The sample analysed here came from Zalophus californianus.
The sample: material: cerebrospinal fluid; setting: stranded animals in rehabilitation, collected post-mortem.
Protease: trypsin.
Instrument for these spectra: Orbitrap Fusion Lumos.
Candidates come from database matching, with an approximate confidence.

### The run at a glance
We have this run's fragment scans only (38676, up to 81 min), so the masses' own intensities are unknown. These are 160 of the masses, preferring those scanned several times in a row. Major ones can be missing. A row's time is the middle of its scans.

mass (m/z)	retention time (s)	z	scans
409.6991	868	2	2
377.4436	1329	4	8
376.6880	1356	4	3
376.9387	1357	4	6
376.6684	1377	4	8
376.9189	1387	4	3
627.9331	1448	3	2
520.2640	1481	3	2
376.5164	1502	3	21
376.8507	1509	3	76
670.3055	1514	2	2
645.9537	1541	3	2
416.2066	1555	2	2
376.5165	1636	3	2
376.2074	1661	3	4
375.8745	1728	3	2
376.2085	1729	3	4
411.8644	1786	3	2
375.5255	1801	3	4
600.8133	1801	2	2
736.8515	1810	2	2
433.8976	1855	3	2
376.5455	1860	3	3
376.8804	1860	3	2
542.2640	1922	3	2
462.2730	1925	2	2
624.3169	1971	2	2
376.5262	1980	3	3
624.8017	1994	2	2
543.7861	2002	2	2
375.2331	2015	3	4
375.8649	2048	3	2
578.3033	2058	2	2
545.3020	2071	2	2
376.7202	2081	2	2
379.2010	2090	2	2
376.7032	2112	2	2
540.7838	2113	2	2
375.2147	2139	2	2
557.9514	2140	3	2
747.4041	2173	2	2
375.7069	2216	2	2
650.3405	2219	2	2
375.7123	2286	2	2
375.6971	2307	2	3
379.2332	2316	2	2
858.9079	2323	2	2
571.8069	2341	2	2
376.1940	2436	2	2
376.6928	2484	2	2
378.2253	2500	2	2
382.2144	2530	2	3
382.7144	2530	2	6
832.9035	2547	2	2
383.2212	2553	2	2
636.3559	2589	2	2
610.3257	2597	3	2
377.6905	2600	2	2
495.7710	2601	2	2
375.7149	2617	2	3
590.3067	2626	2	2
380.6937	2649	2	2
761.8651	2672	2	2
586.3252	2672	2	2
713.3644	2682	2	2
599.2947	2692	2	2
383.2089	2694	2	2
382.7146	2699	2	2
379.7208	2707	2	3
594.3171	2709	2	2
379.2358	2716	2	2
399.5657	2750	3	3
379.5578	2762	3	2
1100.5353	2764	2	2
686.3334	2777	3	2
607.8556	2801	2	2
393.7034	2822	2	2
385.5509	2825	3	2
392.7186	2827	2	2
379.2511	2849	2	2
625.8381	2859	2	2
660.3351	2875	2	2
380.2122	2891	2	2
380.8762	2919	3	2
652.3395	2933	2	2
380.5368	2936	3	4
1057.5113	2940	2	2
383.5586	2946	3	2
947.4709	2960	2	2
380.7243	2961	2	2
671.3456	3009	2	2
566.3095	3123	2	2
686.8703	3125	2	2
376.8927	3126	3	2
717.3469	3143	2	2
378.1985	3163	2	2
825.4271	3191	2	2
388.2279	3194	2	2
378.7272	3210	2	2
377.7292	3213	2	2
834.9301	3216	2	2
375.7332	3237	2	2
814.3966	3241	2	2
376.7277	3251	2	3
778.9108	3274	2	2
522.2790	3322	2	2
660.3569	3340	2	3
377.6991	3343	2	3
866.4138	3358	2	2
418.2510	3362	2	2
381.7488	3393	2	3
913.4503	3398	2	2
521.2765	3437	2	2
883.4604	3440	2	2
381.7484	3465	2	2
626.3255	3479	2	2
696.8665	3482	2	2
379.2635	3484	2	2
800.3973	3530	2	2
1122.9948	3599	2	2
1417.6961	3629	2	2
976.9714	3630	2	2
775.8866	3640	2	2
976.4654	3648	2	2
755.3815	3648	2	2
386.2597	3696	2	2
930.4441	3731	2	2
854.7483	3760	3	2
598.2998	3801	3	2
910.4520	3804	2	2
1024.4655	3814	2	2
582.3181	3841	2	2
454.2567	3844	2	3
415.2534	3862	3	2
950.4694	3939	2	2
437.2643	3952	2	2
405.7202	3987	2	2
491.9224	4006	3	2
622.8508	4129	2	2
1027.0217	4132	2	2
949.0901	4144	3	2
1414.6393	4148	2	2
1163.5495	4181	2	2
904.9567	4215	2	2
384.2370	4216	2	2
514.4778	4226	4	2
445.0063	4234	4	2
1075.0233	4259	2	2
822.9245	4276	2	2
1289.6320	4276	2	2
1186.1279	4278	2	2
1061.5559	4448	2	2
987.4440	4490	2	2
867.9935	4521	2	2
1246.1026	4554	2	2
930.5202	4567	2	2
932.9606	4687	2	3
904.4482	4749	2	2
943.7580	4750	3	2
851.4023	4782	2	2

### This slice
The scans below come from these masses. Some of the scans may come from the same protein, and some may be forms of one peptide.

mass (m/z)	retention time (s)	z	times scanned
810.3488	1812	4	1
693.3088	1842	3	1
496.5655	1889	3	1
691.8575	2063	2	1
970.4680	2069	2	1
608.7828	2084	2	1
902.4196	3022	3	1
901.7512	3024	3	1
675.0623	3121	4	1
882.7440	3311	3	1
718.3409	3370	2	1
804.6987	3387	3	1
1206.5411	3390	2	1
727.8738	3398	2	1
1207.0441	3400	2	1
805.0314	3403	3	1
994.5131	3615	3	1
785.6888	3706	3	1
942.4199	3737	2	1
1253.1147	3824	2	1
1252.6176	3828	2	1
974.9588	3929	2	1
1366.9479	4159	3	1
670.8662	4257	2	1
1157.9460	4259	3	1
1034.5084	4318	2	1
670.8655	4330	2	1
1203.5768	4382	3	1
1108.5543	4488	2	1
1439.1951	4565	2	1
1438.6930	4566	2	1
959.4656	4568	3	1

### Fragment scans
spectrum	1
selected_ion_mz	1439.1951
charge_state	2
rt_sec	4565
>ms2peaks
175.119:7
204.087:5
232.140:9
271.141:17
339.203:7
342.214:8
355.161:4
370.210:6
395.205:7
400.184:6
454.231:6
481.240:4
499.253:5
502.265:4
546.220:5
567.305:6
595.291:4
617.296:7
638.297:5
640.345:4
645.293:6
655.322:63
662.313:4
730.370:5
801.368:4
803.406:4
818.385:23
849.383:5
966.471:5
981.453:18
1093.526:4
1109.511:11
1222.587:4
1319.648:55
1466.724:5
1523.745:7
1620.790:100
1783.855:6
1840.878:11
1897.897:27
Assignment: VGNVEYFGLGGYPGFPLQYYPYYGR with an M+1 precursor (confident, 99%)
Peaks accounted for:
175.119 → y1
232.140 → y2
271.141 → b3
339.203 → int PLQ
342.214 → a4
370.210 → b4
395.205 → y3
400.184 → int GNVE
481.240 → b5-H2O
499.253 → b5
502.265 → int PLQY
638.297 → y5-NH3
640.345 → int PGFPLQ
645.293 → b6-NH3
655.322 → y5
662.313 → b6
801.368 → y6-NH3
818.385 → y6
849.383 → b8-NH3
981.453 → y7
1093.526 → b11
1109.511 → y8
1222.587 → y9
1319.648 → y10
1466.724 → y11
1523.745 → y12
1620.790 → y13
1783.855 → y14
1840.878 → y15
1897.897 → y16

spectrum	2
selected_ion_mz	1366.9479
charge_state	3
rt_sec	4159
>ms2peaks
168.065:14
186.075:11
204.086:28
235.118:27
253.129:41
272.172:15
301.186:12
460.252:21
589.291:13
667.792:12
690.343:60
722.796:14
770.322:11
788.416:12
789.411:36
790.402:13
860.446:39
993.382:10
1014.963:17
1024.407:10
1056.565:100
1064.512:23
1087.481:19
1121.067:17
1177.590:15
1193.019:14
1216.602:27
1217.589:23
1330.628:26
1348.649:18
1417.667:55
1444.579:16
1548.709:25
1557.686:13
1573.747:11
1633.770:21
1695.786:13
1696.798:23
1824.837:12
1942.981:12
Assignment: EGDKEEDHAGTFQIIDEEETQFMSNC[Carbamidomethyl]PVAVTESTPR with an M+2 precursor (probable, 90%)
Peaks accounted for:
272.172 → y2
460.252 → y4
589.291 → y5
690.343 → y6
722.796 → b13^2+
789.411 → y7
860.446 → y8
993.382 → b9-H2O
1056.565 → y10
1193.019 → b21-NH3^2+
1216.602 → y11
1330.628 → y12
1417.667 → y13
1444.579 → b13
1548.709 → y14
1557.686 → b14
1695.786 → y15
1696.798 → y15 M+1

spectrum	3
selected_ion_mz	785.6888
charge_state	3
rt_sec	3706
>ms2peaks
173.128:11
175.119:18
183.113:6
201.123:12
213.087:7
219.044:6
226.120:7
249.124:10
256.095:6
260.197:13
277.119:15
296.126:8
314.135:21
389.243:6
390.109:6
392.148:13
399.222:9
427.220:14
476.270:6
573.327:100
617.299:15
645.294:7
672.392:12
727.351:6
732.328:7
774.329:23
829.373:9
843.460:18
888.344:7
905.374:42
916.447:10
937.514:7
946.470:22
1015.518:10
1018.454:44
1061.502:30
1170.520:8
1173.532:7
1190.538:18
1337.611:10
Assignment: DSAQKDEMIFEDCGNVPSEIK (confident, 99%)
Peaks accounted for:
219.044 → int DC
249.124 → int FE-CO
256.095 → b3-H2O
260.197 → y2
277.119 → int FE
296.126 → int PSE-H2O
314.135 → int PSE
389.243 → y3
390.109 → int DCGN
392.148 → int FED
427.220 → int PSEI
476.270 → y4
573.327 → y5
645.294 → b6
672.392 → y6
774.329 → b7
843.460 → y8
888.344 → b8-NH3
905.374 → b8
946.470 → y9
1018.454 → b9
1061.502 → y10
1190.538 → y11
1337.611 → y12

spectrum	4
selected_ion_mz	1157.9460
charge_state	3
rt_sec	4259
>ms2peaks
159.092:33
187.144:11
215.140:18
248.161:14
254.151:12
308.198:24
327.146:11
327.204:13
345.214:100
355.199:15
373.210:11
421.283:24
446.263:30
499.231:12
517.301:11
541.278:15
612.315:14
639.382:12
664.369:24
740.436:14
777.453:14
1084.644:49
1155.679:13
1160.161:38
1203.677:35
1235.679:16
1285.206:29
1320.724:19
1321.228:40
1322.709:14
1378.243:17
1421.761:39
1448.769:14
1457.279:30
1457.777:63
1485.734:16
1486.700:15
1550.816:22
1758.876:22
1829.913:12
Assignment: LTGTWASDAYSPQGLRPVVSTEAPPIIFATPTK (confident, 99%)
Peaks accounted for:
159.092 → imm W
187.144 → a2
215.140 → b2
248.161 → y2
254.151 → b3-H2O
308.198 → int PPI
327.204 → y3-H2O
345.214 → y3
355.199 → b4-H2O
373.210 → b4
421.283 → int PPII
446.263 → y4
517.301 → y5
541.278 → b5-H2O
612.315 → b6-H2O
664.369 → y6
777.453 → y7
1084.644 → y10
1155.679 → y11
1160.161 → y22^2+
1203.677 → y23^2+
1285.206 → y24^2+
1320.724 → y25^2+
1321.228 → y25^2+ M+1
1378.243 → y26^2+
1421.761 → y27^2+
1448.769 → y28-NH3^2+
1457.279 → y28^2+
1457.777 → y28^2+ M+1

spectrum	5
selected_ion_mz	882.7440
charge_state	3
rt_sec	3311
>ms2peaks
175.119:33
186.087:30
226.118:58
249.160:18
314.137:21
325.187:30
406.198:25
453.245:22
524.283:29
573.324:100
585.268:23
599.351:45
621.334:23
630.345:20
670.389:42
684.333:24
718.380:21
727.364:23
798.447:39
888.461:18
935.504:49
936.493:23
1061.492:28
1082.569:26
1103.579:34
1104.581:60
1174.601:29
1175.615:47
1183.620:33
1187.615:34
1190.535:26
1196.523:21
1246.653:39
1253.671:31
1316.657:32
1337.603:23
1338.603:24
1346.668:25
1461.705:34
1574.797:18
Relative to scan 3, the neutral mass is about 291.17 Da heavier. The peaks in common include scan 3's y5, y10, y11 and y12. Moved by the same mass: that scan's b8 to 1196.523 (b10 here).
Assignment: YKDSAQKDEMIFEDCGNVPSEIK (possible, 60%)
Peaks accounted for:
573.324 → y5
1061.492 → y10
1190.535 → y11
1196.523 → b10
1337.603 → y12
1338.603 → y12 M+1

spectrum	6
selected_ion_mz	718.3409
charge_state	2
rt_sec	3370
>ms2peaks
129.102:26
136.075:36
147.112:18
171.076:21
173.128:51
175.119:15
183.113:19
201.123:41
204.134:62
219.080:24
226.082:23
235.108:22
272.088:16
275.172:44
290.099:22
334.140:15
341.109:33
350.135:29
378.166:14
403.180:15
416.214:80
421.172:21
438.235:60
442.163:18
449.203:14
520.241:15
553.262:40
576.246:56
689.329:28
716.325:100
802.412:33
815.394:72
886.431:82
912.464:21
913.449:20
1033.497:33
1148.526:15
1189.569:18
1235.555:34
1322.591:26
Assignment: LSSDFAVYDYAGK (confident, 99%)
Peaks accounted for:
129.102 → y1-H2O
136.075 → imm Y
147.112 → y1
173.128 → a2
183.113 → b2-H2O
201.123 → b2
204.134 → y2
235.108 → int YA
272.088 → int SSD-H2O
275.172 → y3
290.099 → int SSD
334.140 → int DFA
350.135 → int SDF
378.166 → int VYD
403.180 → b4
421.172 → int SDFA
438.235 → y4
442.163 → int YDY
449.203 → int AVYD
553.262 → y5
716.325 → y6
815.394 → y7
886.431 → y8
1033.497 → y9
1148.526 → y10
1235.555 → y11
1322.591 → y12
Looks chimeric with: ENDFQLLC[Carbamidomethyl]PDGK, charge 2, m/z 718.33; its peaks: y4 416.214, y5 576.246, y6 689.329, y7 802.412

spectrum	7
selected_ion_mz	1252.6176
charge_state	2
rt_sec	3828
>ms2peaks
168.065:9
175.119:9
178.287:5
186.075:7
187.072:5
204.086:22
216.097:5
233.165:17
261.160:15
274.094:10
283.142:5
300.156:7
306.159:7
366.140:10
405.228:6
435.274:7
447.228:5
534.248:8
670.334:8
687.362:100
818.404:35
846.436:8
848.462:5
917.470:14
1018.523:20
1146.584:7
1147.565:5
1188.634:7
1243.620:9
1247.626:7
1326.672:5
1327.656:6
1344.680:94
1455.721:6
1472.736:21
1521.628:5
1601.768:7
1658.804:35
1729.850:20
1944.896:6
Assignment: FIIGESQAGEQPTQTVMPGQVMR (confident, 99%)
Peaks accounted for:
175.119 → y1
187.072 → int GE
216.097 → int SQ
233.165 → a2
261.160 → b2
283.142 → int PGQ
300.156 → int IGE
306.159 → y2
405.228 → y3
670.334 → y6-NH3
687.362 → y6
818.404 → y7
846.436 → b8
917.470 → y8
1018.523 → y9
1146.584 → y10
1243.620 → precursor-H2O^2+
1247.626 → y11
1326.672 → y12-H2O
1327.656 → y12-NH3
1344.680 → y12
1455.721 → y13-NH3
1472.736 → y13
1601.768 → y14
1658.804 → y15
1729.850 → y16

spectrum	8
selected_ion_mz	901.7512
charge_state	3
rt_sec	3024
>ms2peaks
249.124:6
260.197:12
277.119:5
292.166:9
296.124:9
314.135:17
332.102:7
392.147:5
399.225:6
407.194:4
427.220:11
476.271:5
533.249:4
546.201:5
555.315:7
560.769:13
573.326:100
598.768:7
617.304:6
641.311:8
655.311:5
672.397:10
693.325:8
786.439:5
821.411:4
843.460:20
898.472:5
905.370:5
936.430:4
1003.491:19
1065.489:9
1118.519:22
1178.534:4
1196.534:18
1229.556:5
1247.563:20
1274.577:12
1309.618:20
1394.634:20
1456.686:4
Relative to scan 3, this peptide measures about 348.19 Da heavier. Recurring here: scan 3's y2, y4, y5, y6 and y8.
Assignment: YKDSAQKDEMIFEDC[Carbamidomethyl]GNVPSEIK (confident, 99%)
Peaks accounted for:
249.124 → int FE-CO
260.197 → y2
277.119 → int FE
292.166 → b2
296.124 → int PSE-H2O
314.135 → int PSE
332.102 → int C[Carbamidomethyl]GN
392.147 → int FED
407.194 → b3
427.220 → int PSEI
476.271 → y4
533.249 → b9^2+
555.315 → y5-H2O
573.326 → y5
598.768 → b10^2+
655.311 → b11^2+
672.397 → y6
693.325 → b6
786.439 → y7
821.411 → b7
843.460 → y8
1003.491 → y9
1065.489 → b9
1118.519 → y10
1178.534 → b10-H2O
1196.534 → b10
1229.556 → y11-H2O
1247.563 → y11
1309.618 → b11
1394.634 → y12
1456.686 → b12

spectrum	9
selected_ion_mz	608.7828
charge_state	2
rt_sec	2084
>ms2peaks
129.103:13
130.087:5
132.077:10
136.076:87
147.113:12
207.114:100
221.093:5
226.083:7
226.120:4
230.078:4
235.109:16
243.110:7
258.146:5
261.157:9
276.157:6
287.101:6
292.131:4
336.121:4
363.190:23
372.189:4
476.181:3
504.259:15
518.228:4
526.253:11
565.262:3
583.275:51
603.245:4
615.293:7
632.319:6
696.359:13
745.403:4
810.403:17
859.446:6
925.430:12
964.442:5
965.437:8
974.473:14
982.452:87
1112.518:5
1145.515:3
Assignment: AYGDNIGYSEK (probable, 90%)
Peaks accounted for:
129.103 → y1-H2O
130.087 → y1-NH3
136.076 → imm Y
147.113 → y1
207.114 → a2
221.093 → int YG
230.078 → int DN
235.109 → b2
258.146 → y2-H2O
276.157 → y2
287.101 → int GDN
292.131 → b3
336.121 → int YGD
363.190 → y3
526.253 → y4
565.262 → y5-H2O
583.275 → y5
696.359 → y6
810.403 → y7
925.430 → y8
964.442 → y9-H2O
982.452 → y9
1145.515 → y10
Looks chimeric with: NQDNLQGWNK, charge 2, m/z 608.79; its peaks: b2 243.110, y2 261.157, y4 504.259, y5 632.319, y6 745.403, y7 859.446, y8 974.473

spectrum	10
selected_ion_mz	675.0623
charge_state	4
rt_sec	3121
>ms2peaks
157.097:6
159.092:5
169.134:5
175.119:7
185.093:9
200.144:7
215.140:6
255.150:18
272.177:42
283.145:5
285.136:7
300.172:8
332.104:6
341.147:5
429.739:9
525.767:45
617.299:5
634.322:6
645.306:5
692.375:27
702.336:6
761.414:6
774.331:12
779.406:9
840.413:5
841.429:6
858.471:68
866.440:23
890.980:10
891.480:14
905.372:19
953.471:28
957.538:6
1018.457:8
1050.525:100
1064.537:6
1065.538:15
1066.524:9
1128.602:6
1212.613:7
Relative to scan 3, this peptide measures about 342.18 Da heavier. Recurring here: that scan's b7, b8 and b9.
Assignment: DSAQKDEMIFEDC[Carbamidomethyl]GNVPSEIKER (probable, 90%)
Peaks accounted for:
175.119 → y1
332.104 → int C[Carbamidomethyl]GN
429.739 → y7^2+
702.336 → y12^2+
761.414 → y6
774.331 → b7
858.471 → y7
905.372 → b8
957.538 → y8
1018.457 → b9
1128.602 → y10
Looks chimeric with: WLPSSSPVTGYR, charge 2, m/z 675.35; its peaks: b2 300.172, y6 692.375, y7 779.406, y8 866.440, y9 953.471, y10 1050.525

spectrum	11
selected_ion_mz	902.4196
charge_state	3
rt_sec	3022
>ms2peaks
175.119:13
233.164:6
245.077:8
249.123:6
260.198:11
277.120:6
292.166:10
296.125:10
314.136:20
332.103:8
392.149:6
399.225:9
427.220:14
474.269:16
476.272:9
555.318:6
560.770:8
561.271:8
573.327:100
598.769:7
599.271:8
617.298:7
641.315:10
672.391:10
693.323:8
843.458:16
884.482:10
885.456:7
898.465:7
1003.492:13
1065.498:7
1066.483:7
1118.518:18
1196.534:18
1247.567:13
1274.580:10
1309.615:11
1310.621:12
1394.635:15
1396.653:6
Assignment: YKDSAQKDEMIFEDC[Carbamidomethyl]GNVPSEIK with an M+2 precursor (confident, 99%)
Peaks accounted for:
245.077 → int DE
249.123 → int FE-CO
260.198 → y2
277.120 → int FE
292.166 → b2
296.125 → int PSE-H2O
314.136 → int PSE
332.103 → int C[Carbamidomethyl]GN
392.149 → int FED
427.220 → int PSEI
476.272 → y4
555.318 → y5-H2O
573.327 → y5
598.769 → b10^2+
599.271 → b10^2+ M+1
672.391 → y6
693.323 → b6
843.458 → y8
1003.492 → y9
1065.498 → b9
1118.518 → y10
1196.534 → b10
1247.567 → y11
1309.615 → b11
1310.621 → b11 M+1
1394.635 → y12

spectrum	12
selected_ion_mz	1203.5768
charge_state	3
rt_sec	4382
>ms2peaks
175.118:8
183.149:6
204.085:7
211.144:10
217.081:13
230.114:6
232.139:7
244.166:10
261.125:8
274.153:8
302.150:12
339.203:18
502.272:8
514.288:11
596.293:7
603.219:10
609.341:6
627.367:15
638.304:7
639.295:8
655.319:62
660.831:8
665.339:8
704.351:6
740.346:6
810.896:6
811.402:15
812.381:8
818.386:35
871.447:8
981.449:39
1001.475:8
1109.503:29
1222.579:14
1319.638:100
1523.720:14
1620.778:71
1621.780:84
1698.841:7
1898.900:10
Assignment: DEDKDKVGNVEYFGLGGYPGFPLQYYPYYGR with an M+2 precursor (probable, 85%)
Peaks accounted for:
175.118 → y1
183.149 → int PL-CO
211.144 → int PL
217.081 → a2
232.139 → y2
261.125 → int YP
302.150 → int PGF
339.203 → int PLQ
603.219 → b5
655.319 → y5
810.896 → y13^2+
811.402 → y13^2+ M+1
812.381 → b7-H2O
818.386 → y6
981.449 → y7
1109.503 → y8
1222.579 → y9
1319.638 → y10
1523.720 → y12
1620.778 → y13
1621.780 → y13 M+1

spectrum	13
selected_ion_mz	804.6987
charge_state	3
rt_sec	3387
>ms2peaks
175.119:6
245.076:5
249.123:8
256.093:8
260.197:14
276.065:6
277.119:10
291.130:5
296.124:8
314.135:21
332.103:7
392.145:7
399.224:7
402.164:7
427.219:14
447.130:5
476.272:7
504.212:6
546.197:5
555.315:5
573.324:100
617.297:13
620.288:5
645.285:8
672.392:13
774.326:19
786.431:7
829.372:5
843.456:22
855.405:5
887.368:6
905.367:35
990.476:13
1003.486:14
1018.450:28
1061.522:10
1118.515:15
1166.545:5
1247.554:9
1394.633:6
Relative to scan 3, this peptide measures about 57.03 Da heavier. Recurring here: scan 3's b7, b8, b9, y2, y4, y5, y6 and y8. Moved by the same mass: that scan's y9 to 1003.486, y10 to 1118.515, y11 to 1247.554, y12 to 1394.633.
Assignment: DSAQKDEMIFEDC[Carbamidomethyl]GNVPSEIK (confident, 99%)
Peaks accounted for:
245.076 → int DE
249.123 → int FE-CO
256.093 → b3-H2O
260.197 → y2
276.065 → int DC[Carbamidomethyl]
277.119 → int FE
296.124 → int PSE-H2O
314.135 → int PSE
332.103 → int C[Carbamidomethyl]GN
392.145 → int FED
402.164 → b4
427.219 → int PSEI
447.130 → int DC[Carbamidomethyl]GN
476.272 → y4
504.212 → int KDEM
555.315 → y5-H2O
573.324 → y5
645.285 → b6
672.392 → y6
774.326 → b7
786.431 → y7
843.456 → y8
905.367 → b8
1003.486 → y9
1018.450 → b9
1118.515 → y10
1247.554 → y11
1394.633 → y12

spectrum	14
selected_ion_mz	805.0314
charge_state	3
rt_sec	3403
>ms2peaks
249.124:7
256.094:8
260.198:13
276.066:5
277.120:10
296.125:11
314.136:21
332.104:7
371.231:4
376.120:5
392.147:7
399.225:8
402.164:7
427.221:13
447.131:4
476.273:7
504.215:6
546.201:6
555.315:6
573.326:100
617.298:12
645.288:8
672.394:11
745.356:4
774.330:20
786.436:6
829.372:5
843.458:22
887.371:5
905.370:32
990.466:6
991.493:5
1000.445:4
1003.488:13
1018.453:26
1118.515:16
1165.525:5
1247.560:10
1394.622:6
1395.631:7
Assignment: DSAQKDEMIFEDC[Carbamidomethyl]GNVPSEIK with an M+1 precursor (confident, 99%)
Peaks accounted for:
249.124 → int FE-CO
256.094 → b3-H2O
260.198 → y2
276.066 → int DC[Carbamidomethyl]
277.120 → int FE
296.125 → int PSE-H2O
314.136 → int PSE
332.104 → int C[Carbamidomethyl]GN
371.231 → y3-H2O
376.120 → int DEM
392.147 → int FED
402.164 → b4
427.221 → int PSEI
447.131 → int DC[Carbamidomethyl]GN
476.273 → y4
504.215 → int KDEM
555.315 → y5-H2O
573.326 → y5
645.288 → b6
672.394 → y6
745.356 → y13-H2O^2+
774.330 → b7
786.436 → y7
843.458 → y8
905.370 → b8
990.466 → a9
1000.445 → b9-H2O
1003.488 → y9
1018.453 → b9
1118.515 → y10
1165.525 → b10
1247.560 → y11
1394.622 → y12
1395.631 → y12 M+1

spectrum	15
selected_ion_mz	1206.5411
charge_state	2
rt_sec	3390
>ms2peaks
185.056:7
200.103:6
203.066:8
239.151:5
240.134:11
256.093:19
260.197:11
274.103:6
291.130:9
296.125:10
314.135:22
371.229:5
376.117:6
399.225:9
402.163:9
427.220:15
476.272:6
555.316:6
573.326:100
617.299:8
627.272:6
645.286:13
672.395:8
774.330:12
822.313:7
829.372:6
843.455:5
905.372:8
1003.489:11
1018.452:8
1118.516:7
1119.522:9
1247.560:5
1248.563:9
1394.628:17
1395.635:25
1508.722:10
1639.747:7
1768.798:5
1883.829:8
The same neutral mass as scan 13, at another charge and at about the same time. Shared peaks include scan 13's y4, y5, y6, y8, y9, y10, y11 and y12.
Assignment: DSAQKDEMIFEDC[Carbamidomethyl]GNVPSEIK (confident, 99%)
Peaks accounted for:
185.056 → b2-H2O
200.103 → int AQ
203.066 → b2
256.093 → b3-H2O
260.197 → y2
274.103 → b3
296.125 → int PSE-H2O
314.135 → int PSE
371.229 → y3-H2O
376.117 → int DEM
402.163 → b4
427.220 → int PSEI
476.272 → y4
555.316 → y5-H2O
573.326 → y5
627.272 → b6-H2O
645.286 → b6
672.395 → y6
774.330 → b7
843.455 → y8
905.372 → b8
1003.489 → y9
1018.452 → b9
1118.516 → y10
1119.522 → y10 M+1
1247.560 → y11
1394.628 → y12
1395.635 → y12 M+1

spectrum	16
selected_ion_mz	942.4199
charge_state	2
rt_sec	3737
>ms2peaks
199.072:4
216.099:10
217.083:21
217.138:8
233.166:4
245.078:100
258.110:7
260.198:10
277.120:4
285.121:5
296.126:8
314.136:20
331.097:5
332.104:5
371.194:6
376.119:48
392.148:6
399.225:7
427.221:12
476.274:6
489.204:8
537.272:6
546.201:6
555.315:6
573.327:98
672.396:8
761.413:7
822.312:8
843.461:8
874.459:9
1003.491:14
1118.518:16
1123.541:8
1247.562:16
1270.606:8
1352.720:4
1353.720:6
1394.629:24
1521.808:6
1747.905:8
Assignment: DEMIFEDC[Carbamidomethyl]GNVPSEIK with an M+1 precursor (confident, 99%)
Peaks accounted for:
217.083 → a2
245.078 → b2
260.198 → y2
277.120 → int FE
296.126 → int PSE-H2O
314.136 → int PSE
332.104 → int C[Carbamidomethyl]GN
376.119 → b3
392.148 → int FED
427.221 → int PSEI
476.274 → y4
489.204 → b4
555.315 → y5-H2O
573.327 → y5
672.396 → y6
843.461 → y8
1003.491 → y9
1118.518 → y10
1247.562 → y11
1394.629 → y12

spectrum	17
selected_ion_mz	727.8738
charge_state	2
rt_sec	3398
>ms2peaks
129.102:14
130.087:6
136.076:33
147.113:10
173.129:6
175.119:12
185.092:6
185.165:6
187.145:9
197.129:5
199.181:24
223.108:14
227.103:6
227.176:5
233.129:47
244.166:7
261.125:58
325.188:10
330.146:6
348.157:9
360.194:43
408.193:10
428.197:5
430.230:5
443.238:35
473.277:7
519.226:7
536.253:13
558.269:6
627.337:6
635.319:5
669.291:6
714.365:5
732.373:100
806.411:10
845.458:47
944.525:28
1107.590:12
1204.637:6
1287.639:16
Assignment: YSPYVLPVQCTGK (confident, 99%)
Peaks accounted for:
129.102 → y1-H2O
130.087 → y1-NH3
136.076 → imm Y
147.113 → y1
185.092 → int SP
197.129 → int PV
223.108 → a2
233.129 → int PY-CO
261.125 → int PY
325.188 → int PVQ
330.146 → b3-H2O
348.157 → b3
360.194 → int PYV
408.193 → y4
428.197 → int PVQC
473.277 → int PYVL
519.226 → y5-NH3
536.253 → y5
635.319 → y6
714.365 → y7-H2O
732.373 → y7
845.458 → y8
944.525 → y9
1107.590 → y10
1204.637 → y11

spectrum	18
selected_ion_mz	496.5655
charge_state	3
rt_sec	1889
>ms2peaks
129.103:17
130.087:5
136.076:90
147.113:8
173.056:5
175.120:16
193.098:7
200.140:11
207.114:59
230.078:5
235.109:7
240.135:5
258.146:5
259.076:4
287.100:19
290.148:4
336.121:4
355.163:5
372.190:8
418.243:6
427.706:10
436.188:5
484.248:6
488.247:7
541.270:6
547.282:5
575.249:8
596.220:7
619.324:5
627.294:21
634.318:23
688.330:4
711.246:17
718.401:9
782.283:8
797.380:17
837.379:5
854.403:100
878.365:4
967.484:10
Against scan 9, the neutral mass is about 271.12 Da heavier. Shared peaks include that scan's b2. Moved by the same mass: scan 9's y1 to 418.243 (y3 here), y2 to 547.282 (y4 here), y3 to 634.318 (y5 here), y4 to 797.380 (y6 here), y5 to 854.403 (y7 here).
Assignment: AYGDNIGYSEKDR (confident, 99%)
Peaks accounted for:
136.076 → imm Y
173.056 → int GD
175.120 → y1
207.114 → a2
230.078 → int DN
235.109 → b2
287.100 → int GDN
290.148 → y2
336.121 → int YGD
418.243 → y3
427.706 → y7^2+
484.248 → y8^2+
541.270 → y9^2+
547.282 → y4
627.294 → y11^2+
634.318 → y5
797.380 → y6
837.379 → y7-NH3
854.403 → y7
967.484 → y8
Looks chimeric with: EKYGDLADC[Carbamidomethyl]C[Carbamidomethyl]EK, charge 3, m/z 496.55; its peaks: y1 147.113, b2 258.146, y3 436.188, y4 596.220, y5 711.246, y6 782.283

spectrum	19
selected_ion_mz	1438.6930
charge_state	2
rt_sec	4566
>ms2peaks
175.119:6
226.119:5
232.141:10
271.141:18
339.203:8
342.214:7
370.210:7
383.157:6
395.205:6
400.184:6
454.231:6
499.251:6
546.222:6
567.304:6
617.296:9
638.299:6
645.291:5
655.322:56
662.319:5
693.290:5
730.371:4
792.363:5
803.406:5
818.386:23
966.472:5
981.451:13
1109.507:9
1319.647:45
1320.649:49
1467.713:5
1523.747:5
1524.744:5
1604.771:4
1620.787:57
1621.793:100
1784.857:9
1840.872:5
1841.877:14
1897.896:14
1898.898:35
Assignment: VGNVEYFGLGGYPGFPLQYYPYYGR (confident, 99%)
Peaks accounted for:
175.119 → y1
232.141 → y2
271.141 → b3
339.203 → int PLQ
342.214 → a4
370.210 → b4
395.205 → y3
400.184 → int GNVE
499.251 → b5
638.299 → y5-NH3
645.291 → b6-NH3
655.322 → y5
662.319 → b6
792.363 → b7-NH3
818.386 → y6
981.451 → y7
1109.507 → y8
1319.647 → y10
1320.649 → y10 M+1
1523.747 → y12
1524.744 → y12 M+1
1620.787 → y13
1621.793 → y13 M+1
1840.872 → y15
1897.896 → y16

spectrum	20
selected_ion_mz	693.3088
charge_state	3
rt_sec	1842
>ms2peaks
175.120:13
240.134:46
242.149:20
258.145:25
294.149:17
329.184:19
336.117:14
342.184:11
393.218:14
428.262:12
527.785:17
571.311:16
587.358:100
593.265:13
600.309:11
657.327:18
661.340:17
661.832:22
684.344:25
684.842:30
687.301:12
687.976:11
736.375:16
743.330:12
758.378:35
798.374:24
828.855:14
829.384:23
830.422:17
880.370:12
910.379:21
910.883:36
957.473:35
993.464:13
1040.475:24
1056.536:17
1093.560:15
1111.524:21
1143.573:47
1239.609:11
Assignment: unknown
Several fragments fit a peptide of similar m/z: LQSVQATGPSSPGR, charge 2, m/z 692.87; its peaks: y1 175.120, b2 242.149, b3 329.184, y6 600.309, y7 657.327, y8 758.378, y10 957.473, b11 1056.536, y12 1143.573

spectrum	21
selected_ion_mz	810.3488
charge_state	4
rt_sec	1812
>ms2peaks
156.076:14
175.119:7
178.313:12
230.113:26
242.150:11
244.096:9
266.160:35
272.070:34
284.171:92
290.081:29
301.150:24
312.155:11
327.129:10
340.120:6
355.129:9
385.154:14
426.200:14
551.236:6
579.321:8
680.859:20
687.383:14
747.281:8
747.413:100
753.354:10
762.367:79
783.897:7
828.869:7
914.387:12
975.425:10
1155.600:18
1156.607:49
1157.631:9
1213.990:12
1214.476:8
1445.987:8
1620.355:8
Assignment: unassigned

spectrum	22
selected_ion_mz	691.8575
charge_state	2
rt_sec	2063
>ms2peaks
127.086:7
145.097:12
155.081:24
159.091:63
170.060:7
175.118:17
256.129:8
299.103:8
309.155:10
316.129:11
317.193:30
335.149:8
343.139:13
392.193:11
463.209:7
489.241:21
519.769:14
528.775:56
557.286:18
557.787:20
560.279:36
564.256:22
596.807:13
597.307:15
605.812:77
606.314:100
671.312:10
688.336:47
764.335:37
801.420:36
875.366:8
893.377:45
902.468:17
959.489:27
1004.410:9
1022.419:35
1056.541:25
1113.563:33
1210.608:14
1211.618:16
Assignment: TAPGPGTLQAGDAAR (confident, 99%)
Peaks accounted for:
145.097 → a2
155.081 → b2-H2O
175.118 → y1
256.129 → int PGT
309.155 → b4-H2O
317.193 → y3
489.241 → y5
519.769 → y11-H2O^2+
528.775 → y11^2+
557.286 → y12^2+
557.787 → y12^2+ M+1
560.279 → y6
596.807 → y13-H2O^2+
597.307 → y13-H2O^2+ M+1
605.812 → y13^2+
606.314 → y13^2+ M+1
671.312 → y7-NH3
688.336 → y7
801.420 → y8
902.468 → y9
959.489 → y10
1056.541 → y11
1113.563 → y12
1210.608 → y13
1211.618 → y13 M+1
Looks chimeric with: SSWEEAETQC[Carbamidomethyl]R, charge 2, m/z 691.79; its peaks: y2 335.149, y3 463.209, y4 564.256, y6 764.335, y7 893.377, y8 1022.419

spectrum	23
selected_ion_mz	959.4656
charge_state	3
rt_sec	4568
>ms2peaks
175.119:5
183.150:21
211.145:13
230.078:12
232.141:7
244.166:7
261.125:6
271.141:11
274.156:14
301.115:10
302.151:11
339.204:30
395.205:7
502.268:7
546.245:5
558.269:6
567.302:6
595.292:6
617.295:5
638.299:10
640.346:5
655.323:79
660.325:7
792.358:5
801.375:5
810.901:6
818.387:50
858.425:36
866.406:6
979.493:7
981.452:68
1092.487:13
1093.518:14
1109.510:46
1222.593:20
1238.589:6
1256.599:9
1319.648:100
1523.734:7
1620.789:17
The same neutral mass as scan 19, in a different charge state and at about the same time. Shared peaks include scan 19's y3, y5, y6, y7, y8, y10, y12 and y13.
Assignment: VGNVEYFGLGGYPGFPLQYYPYYGR (confident, 99%)
Peaks accounted for:
175.119 → y1
183.150 → int PL-CO
211.145 → int PL
232.141 → y2
261.125 → int YP
271.141 → b3
302.151 → int PGF
339.204 → int PLQ
395.205 → y3
502.268 → int PLQY
558.269 → y4
638.299 → y5-NH3
640.346 → int PGFPLQ
655.323 → y5
660.325 → y10^2+
792.358 → b7-NH3
810.901 → y13^2+
818.387 → y6
866.406 → b8
979.493 → b9
981.452 → y7
1092.487 → y8-NH3
1109.510 → y8
1222.593 → y9
1238.589 → b12-H2O
1256.599 → b12
1319.648 → y10
1523.734 → y12
1620.789 → y13

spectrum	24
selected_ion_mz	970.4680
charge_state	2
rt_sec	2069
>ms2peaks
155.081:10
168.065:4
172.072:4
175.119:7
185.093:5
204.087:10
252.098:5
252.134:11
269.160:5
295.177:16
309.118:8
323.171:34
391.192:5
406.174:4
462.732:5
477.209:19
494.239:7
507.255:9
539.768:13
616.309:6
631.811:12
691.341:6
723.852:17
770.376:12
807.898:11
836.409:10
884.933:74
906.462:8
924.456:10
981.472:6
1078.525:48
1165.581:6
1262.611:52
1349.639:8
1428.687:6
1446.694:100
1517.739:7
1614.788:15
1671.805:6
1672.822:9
Assignment: GNPGPAPSPSPGPGPGPGASER (confident, 99%)
Peaks accounted for:
155.081 → int PG
172.072 → b2
175.119 → y1
185.093 → int PS
252.098 → b3-NH3
252.134 → int PGP
309.118 → b4-NH3
323.171 → int PGPA
391.192 → y3
406.174 → b5-NH3
477.209 → b6-NH3
494.239 → b6
507.255 → int PGPAPS
539.768 → y12^2+
616.309 → y6
631.811 → y14^2+
723.852 → y16^2+
770.376 → y8
807.898 → y18^2+
836.409 → y19^2+
884.933 → y20^2+
924.456 → y10
981.472 → y11
1078.525 → y12
1262.611 → y14
1349.639 → y15
1428.687 → y16-H2O
1446.694 → y16
1517.739 → y17
1614.788 → y18
1671.805 → y19
1672.822 → y19 M+1

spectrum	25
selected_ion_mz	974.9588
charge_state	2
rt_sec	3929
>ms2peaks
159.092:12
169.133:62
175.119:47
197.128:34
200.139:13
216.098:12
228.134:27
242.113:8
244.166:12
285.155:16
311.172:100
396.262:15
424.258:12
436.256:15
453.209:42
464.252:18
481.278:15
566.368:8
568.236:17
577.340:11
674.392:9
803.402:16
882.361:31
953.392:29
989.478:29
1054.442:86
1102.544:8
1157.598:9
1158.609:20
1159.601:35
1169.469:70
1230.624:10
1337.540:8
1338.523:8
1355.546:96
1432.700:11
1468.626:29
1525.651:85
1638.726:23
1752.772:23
Assignment: PVNLGLWDTAGQEDYDR (probable, 90%)
Peaks accounted for:
159.092 → imm W
169.133 → a2
175.119 → y1
197.128 → b2
200.139 → int NL-CO
228.134 → int NL
285.155 → int NLG
311.172 → b3
396.262 → a4
424.258 → b4
453.209 → y3
464.252 → b5-NH3
481.278 → b5
568.236 → y4
577.340 → b6-NH3
882.361 → y7
953.392 → y8
1054.442 → y9
1169.469 → y10
1337.540 → y11-H2O
1338.523 → y11-NH3
1355.546 → y11
1468.626 → y12
1525.651 → y13
1638.726 → y14
1752.772 → y15

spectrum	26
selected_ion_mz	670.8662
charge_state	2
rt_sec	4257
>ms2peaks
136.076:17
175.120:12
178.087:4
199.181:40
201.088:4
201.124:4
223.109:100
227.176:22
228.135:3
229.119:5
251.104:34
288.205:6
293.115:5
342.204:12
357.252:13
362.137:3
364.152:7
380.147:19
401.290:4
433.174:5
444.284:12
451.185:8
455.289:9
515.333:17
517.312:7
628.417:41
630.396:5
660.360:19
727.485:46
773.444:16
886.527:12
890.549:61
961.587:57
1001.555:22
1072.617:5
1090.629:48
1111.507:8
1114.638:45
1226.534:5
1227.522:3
Assignment: SYEAYVLNILR (confident, 99%)
Peaks accounted for:
136.076 → imm Y
175.120 → y1
201.088 → int EA
223.109 → a2
228.135 → int LN
251.104 → b2
288.205 → y2
293.115 → int YE
362.137 → b3-H2O
364.152 → int YEA
380.147 → b3
401.290 → y3
433.174 → b4-H2O
451.185 → b4
515.333 → y4
628.417 → y5
727.485 → y6
890.549 → y7
961.587 → y8
1072.617 → y9-H2O
1090.629 → y9
Looks chimeric with: IILDLISESPIK, charge 2, m/z 670.91; its peaks: b2 227.176, y3 357.252, y4 444.284, b4 455.289, y6 660.360, y7 773.444, y8 886.527, y9 1001.555, y10 1114.638

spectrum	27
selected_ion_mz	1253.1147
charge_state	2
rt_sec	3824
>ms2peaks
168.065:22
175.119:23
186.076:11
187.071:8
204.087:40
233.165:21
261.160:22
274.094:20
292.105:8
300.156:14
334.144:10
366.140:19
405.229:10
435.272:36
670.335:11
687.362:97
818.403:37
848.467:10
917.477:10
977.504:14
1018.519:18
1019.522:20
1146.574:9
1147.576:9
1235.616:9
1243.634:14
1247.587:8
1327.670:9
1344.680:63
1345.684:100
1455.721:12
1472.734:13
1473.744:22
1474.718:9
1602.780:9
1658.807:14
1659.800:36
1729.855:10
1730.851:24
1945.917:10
Against scan 7, this peptide measures about 0.99 Da heavier. The peaks in common include scan 7's y1, y3, y6, y7, y8, y9, y10 and y12. Moved by the same mass: that scan's y13 to 1473.744, y14 to 1602.780, y15 to 1659.800, y16 to 1730.851.
Assignment: FIIGESQAGEQ[Deamidated]PTQTVMPGQVMR (possible, 60%); FIIGESQAGEQPTQ[Deamidated]TVMPGQVMR (unlikely, 20%); FIIGESQ[Deamidated]AGEQPTQTVMPGQVMR (unlikely, 15%)
Peaks accounted for (best match):
175.119 → y1
187.071 → int GE
233.165 → a2
261.160 → b2
300.156 → int IGE
405.229 → y3
670.335 → y6-NH3
687.362 → y6
818.403 → y7
917.477 → y8
1018.519 → y9
1019.522 → y9 M+1
1146.574 → y10
1147.576 → y10 M+1
1327.670 → y12-NH3
1344.680 → y12
1345.684 → y12 M+1
1455.721 → y13-H2O
1473.744 → y13
1602.780 → y14
1659.800 → y15
1730.851 → y16
1945.917 → y18

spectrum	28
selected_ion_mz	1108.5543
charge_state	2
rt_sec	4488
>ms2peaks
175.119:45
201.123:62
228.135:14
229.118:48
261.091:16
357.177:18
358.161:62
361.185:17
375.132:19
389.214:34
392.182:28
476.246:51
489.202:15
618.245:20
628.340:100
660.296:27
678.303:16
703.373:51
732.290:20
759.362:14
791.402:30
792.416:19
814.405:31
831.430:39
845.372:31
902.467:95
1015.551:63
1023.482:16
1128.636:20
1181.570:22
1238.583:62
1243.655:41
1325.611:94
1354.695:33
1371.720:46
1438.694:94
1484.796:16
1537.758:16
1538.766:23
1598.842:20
Assignment: DLEMENIQDILAQNLSGGQK (confident, 99%)
Peaks accounted for:
201.123 → a2
228.135 → int NI
229.118 → b2
261.091 → int EM
357.177 → int ENI
358.161 → b3
375.132 → int MEN
389.214 → y4
476.246 → y5
489.202 → b4
618.245 → b5
703.373 → y7
732.290 → b6
814.405 → y8-NH3
831.430 → y8
845.372 → b7
902.467 → y9
1015.551 → y10
1128.636 → y11
1243.655 → y12
1354.695 → y13-NH3
1371.720 → y13
1484.796 → y14
1598.842 → y15

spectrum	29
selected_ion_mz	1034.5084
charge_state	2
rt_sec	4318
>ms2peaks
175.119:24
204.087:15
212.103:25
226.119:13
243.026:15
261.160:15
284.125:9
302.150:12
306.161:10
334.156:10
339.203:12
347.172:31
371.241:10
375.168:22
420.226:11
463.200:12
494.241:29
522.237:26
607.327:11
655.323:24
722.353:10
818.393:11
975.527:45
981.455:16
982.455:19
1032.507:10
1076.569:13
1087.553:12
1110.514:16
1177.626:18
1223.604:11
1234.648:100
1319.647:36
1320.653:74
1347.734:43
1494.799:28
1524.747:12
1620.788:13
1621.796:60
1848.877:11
Compared with scan 19, the neutral mass is about 808.37 Da lighter. Recurring here: scan 19's y1, y5, y6, y7, y10 and y13.
Assignment: GLGGYPGFPLQYYPYYGR (probable, 90%)
Peaks accounted for:
175.119 → y1
655.323 → y5
818.393 → y6
981.455 → y7
982.455 → y7 M+1
1087.553 → b11
1319.647 → y10
1620.788 → y13

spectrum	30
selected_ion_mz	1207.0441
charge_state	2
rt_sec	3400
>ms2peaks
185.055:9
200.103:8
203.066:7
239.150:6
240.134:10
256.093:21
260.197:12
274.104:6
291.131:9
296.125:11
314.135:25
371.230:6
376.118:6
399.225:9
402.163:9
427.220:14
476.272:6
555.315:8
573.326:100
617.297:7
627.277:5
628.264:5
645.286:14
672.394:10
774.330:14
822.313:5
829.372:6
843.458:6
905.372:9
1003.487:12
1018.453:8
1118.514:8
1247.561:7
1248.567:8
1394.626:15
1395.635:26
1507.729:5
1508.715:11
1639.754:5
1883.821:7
Assignment: DSAQKDEMIFEDC[Carbamidomethyl]GNVPSEIK with an M+1 precursor (confident, 99%)
Peaks accounted for:
185.055 → b2-H2O
200.103 → int AQ
203.066 → b2
256.093 → b3-H2O
260.197 → y2
274.104 → b3
296.125 → int PSE-H2O
314.135 → int PSE
371.230 → y3-H2O
376.118 → int DEM
402.163 → b4
427.220 → int PSEI
476.272 → y4
555.315 → y5-H2O
573.326 → y5
627.277 → b6-H2O
628.264 → b6-NH3
645.286 → b6
672.394 → y6
774.330 → b7
843.458 → y8
905.372 → b8
1003.487 → y9
1018.453 → b9
1118.514 → y10
1247.561 → y11
1248.567 → y11 M+1
1394.626 → y12
1395.635 → y12 M+1

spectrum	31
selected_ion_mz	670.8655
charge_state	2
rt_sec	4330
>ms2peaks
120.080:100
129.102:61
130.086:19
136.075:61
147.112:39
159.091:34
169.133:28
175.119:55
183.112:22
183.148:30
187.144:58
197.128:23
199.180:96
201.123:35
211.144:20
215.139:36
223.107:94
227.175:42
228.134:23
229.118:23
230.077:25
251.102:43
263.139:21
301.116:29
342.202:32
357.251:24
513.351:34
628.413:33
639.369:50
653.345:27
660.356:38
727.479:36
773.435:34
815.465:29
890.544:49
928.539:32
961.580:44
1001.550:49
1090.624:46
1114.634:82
The same precursor as scan 26. Shared peaks include that scan's b2, y1, y5, y6, y7, y8 and y9.
Assignment: SYEAYVLNILR (confident, 99%)
Peaks accounted for:
136.075 → imm Y
175.119 → y1
223.107 → a2
251.102 → b2
628.413 → y5
727.479 → y6
890.544 → y7
961.580 → y8
1090.624 → y9

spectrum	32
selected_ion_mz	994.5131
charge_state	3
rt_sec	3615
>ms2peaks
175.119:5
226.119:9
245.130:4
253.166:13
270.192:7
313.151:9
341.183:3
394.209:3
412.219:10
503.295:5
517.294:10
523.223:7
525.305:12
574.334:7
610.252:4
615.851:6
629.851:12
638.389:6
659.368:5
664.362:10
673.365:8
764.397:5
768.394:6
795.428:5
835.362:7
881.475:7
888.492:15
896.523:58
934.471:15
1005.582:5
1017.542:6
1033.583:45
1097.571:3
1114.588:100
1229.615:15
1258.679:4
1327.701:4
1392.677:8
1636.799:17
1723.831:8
Assignment: IRPLTSLDHPQSPFYDPEGGSITQVAR (probable, 90%)
Peaks accounted for:
175.119 → y1
226.119 → int PQ
245.130 → int PF
253.166 → b2-NH3
270.192 → b2
313.151 → int PQS
517.294 → b9^2+
523.223 → int PFYD
574.334 → y5
629.851 → b11^2+
664.362 → b12-H2O^2+
673.365 → b12^2+
795.428 → b14^2+
888.492 → y9
896.523 → b8
934.471 → b16^2+
1005.582 → a9
1017.542 → y10
1033.583 → b9
1097.571 → y11-NH3
1114.588 → y11
1229.615 → y12
1392.677 → y13
1636.799 → y15
1723.831 → y16

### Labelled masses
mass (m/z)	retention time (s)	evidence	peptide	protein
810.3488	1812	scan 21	unknown	-
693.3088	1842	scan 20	unknown	-
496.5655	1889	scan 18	AYGDNIGYSEKDR	ATP1B1
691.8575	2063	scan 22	TAPGPGTLQAGDAAR	SYNGR3
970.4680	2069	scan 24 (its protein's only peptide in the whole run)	GNPGPAPSPSPGPGPGPGASER	SLC7A10 (rests on one peptide)
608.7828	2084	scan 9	AYGDNIGYSEK	ATP1B1
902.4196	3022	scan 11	YKDSAQKDEMIFEDC[Carbamidomethyl]GNVPSEIK with an M+2 precursor	ATP1B1
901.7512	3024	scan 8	YKDSAQKDEMIFEDC[Carbamidomethyl]GNVPSEIK	ATP1B1
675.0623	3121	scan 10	DSAQKDEMIFEDC[Carbamidomethyl]GNVPSEIKER	ATP1B1
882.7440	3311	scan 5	YKDSAQKDEMIFEDCGNVPSEIK (uncertain)	ATP1B1, if the peptide is right
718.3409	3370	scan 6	LSSDFAVYDYAGK	Cytochrome c oxidase subunit 7A2-like, mitochondrial (A0A6J2FHT8)
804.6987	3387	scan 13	DSAQKDEMIFEDC[Carbamidomethyl]GNVPSEIK	ATP1B1
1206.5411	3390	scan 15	DSAQKDEMIFEDC[Carbamidomethyl]GNVPSEIK	ATP1B1
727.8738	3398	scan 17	YSPYVLPVQCTGK	ATP1B1
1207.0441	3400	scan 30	DSAQKDEMIFEDC[Carbamidomethyl]GNVPSEIK with an M+1 precursor	ATP1B1
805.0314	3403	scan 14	DSAQKDEMIFEDC[Carbamidomethyl]GNVPSEIK with an M+1 precursor	ATP1B1
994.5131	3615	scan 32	IRPLTSLDHPQSPFYDPEGGSITQVAR	SPON1
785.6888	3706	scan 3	DSAQKDEMIFEDCGNVPSEIK	ATP1B1
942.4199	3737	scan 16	DEMIFEDC[Carbamidomethyl]GNVPSEIK with an M+1 precursor	ATP1B1
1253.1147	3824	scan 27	FIIGESQAGEQ[Deamidated]PTQTVMPGQVMR (site uncertain)	GPHN
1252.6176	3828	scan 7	FIIGESQAGEQPTQTVMPGQVMR	GPHN
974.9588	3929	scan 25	PVNLGLWDTAGQEDYDR	-
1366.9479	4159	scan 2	EGDKEEDHAGTFQIIDEEETQFMSNC[Carbamidomethyl]PVAVTESTPR with an M+2 precursor	SPON1
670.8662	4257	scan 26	SYEAYVLNILR	ATP1B1
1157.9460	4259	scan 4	LTGTWASDAYSPQGLRPVVSTEAPPIIFATPTK	Cytochrome c oxidase subunit 7A2-like, mitochondrial (A0A6J2FHT8)
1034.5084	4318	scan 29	GLGGYPGFPLQYYPYYGR	ATP1B1
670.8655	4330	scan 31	SYEAYVLNILR	ATP1B1
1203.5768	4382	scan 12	DEDKDKVGNVEYFGLGGYPGFPLQYYPYYGR with an M+2 precursor	ATP1B1
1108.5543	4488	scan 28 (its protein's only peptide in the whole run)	DLEMENIQDILAQNLSGGQK	ABCA9 (rests on one peptide)
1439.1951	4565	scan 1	VGNVEYFGLGGYPGFPLQYYPYYGR with an M+1 precursor	ATP1B1
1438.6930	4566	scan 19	VGNVEYFGLGGYPGFPLQYYPYYGR	ATP1B1
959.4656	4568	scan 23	VGNVEYFGLGGYPGFPLQYYPYYGR	ATP1B1

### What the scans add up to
- Scans 1, 3, 8, 9, 10, 11, 12, 13, 14, 15, 16, 17, 18, 19, 23, 26, 29, 30 and 31: 11 peptides of Sodium/potassium-transporting ATPase subunit beta (ATP1B1, A0A6J2EAS0). These scans cover residues 97-107, 112-136, 204-216, 218-248 and 278-290 of its 303 residues. Scan 5 may belong here too.
- Scans 2 and 32: 2 peptides of Spondin-1 (SPON1, A0A6J2BNR4). These scans cover residues 103-138 and 376-402 of its 807 residues.
- Scans 4 and 6: 2 peptides of Cytochrome c oxidase subunit 7A2-like, mitochondrial (LOC113938347, A0A6J2FHT8). These scans cover residues 12-57 of its 114 residues.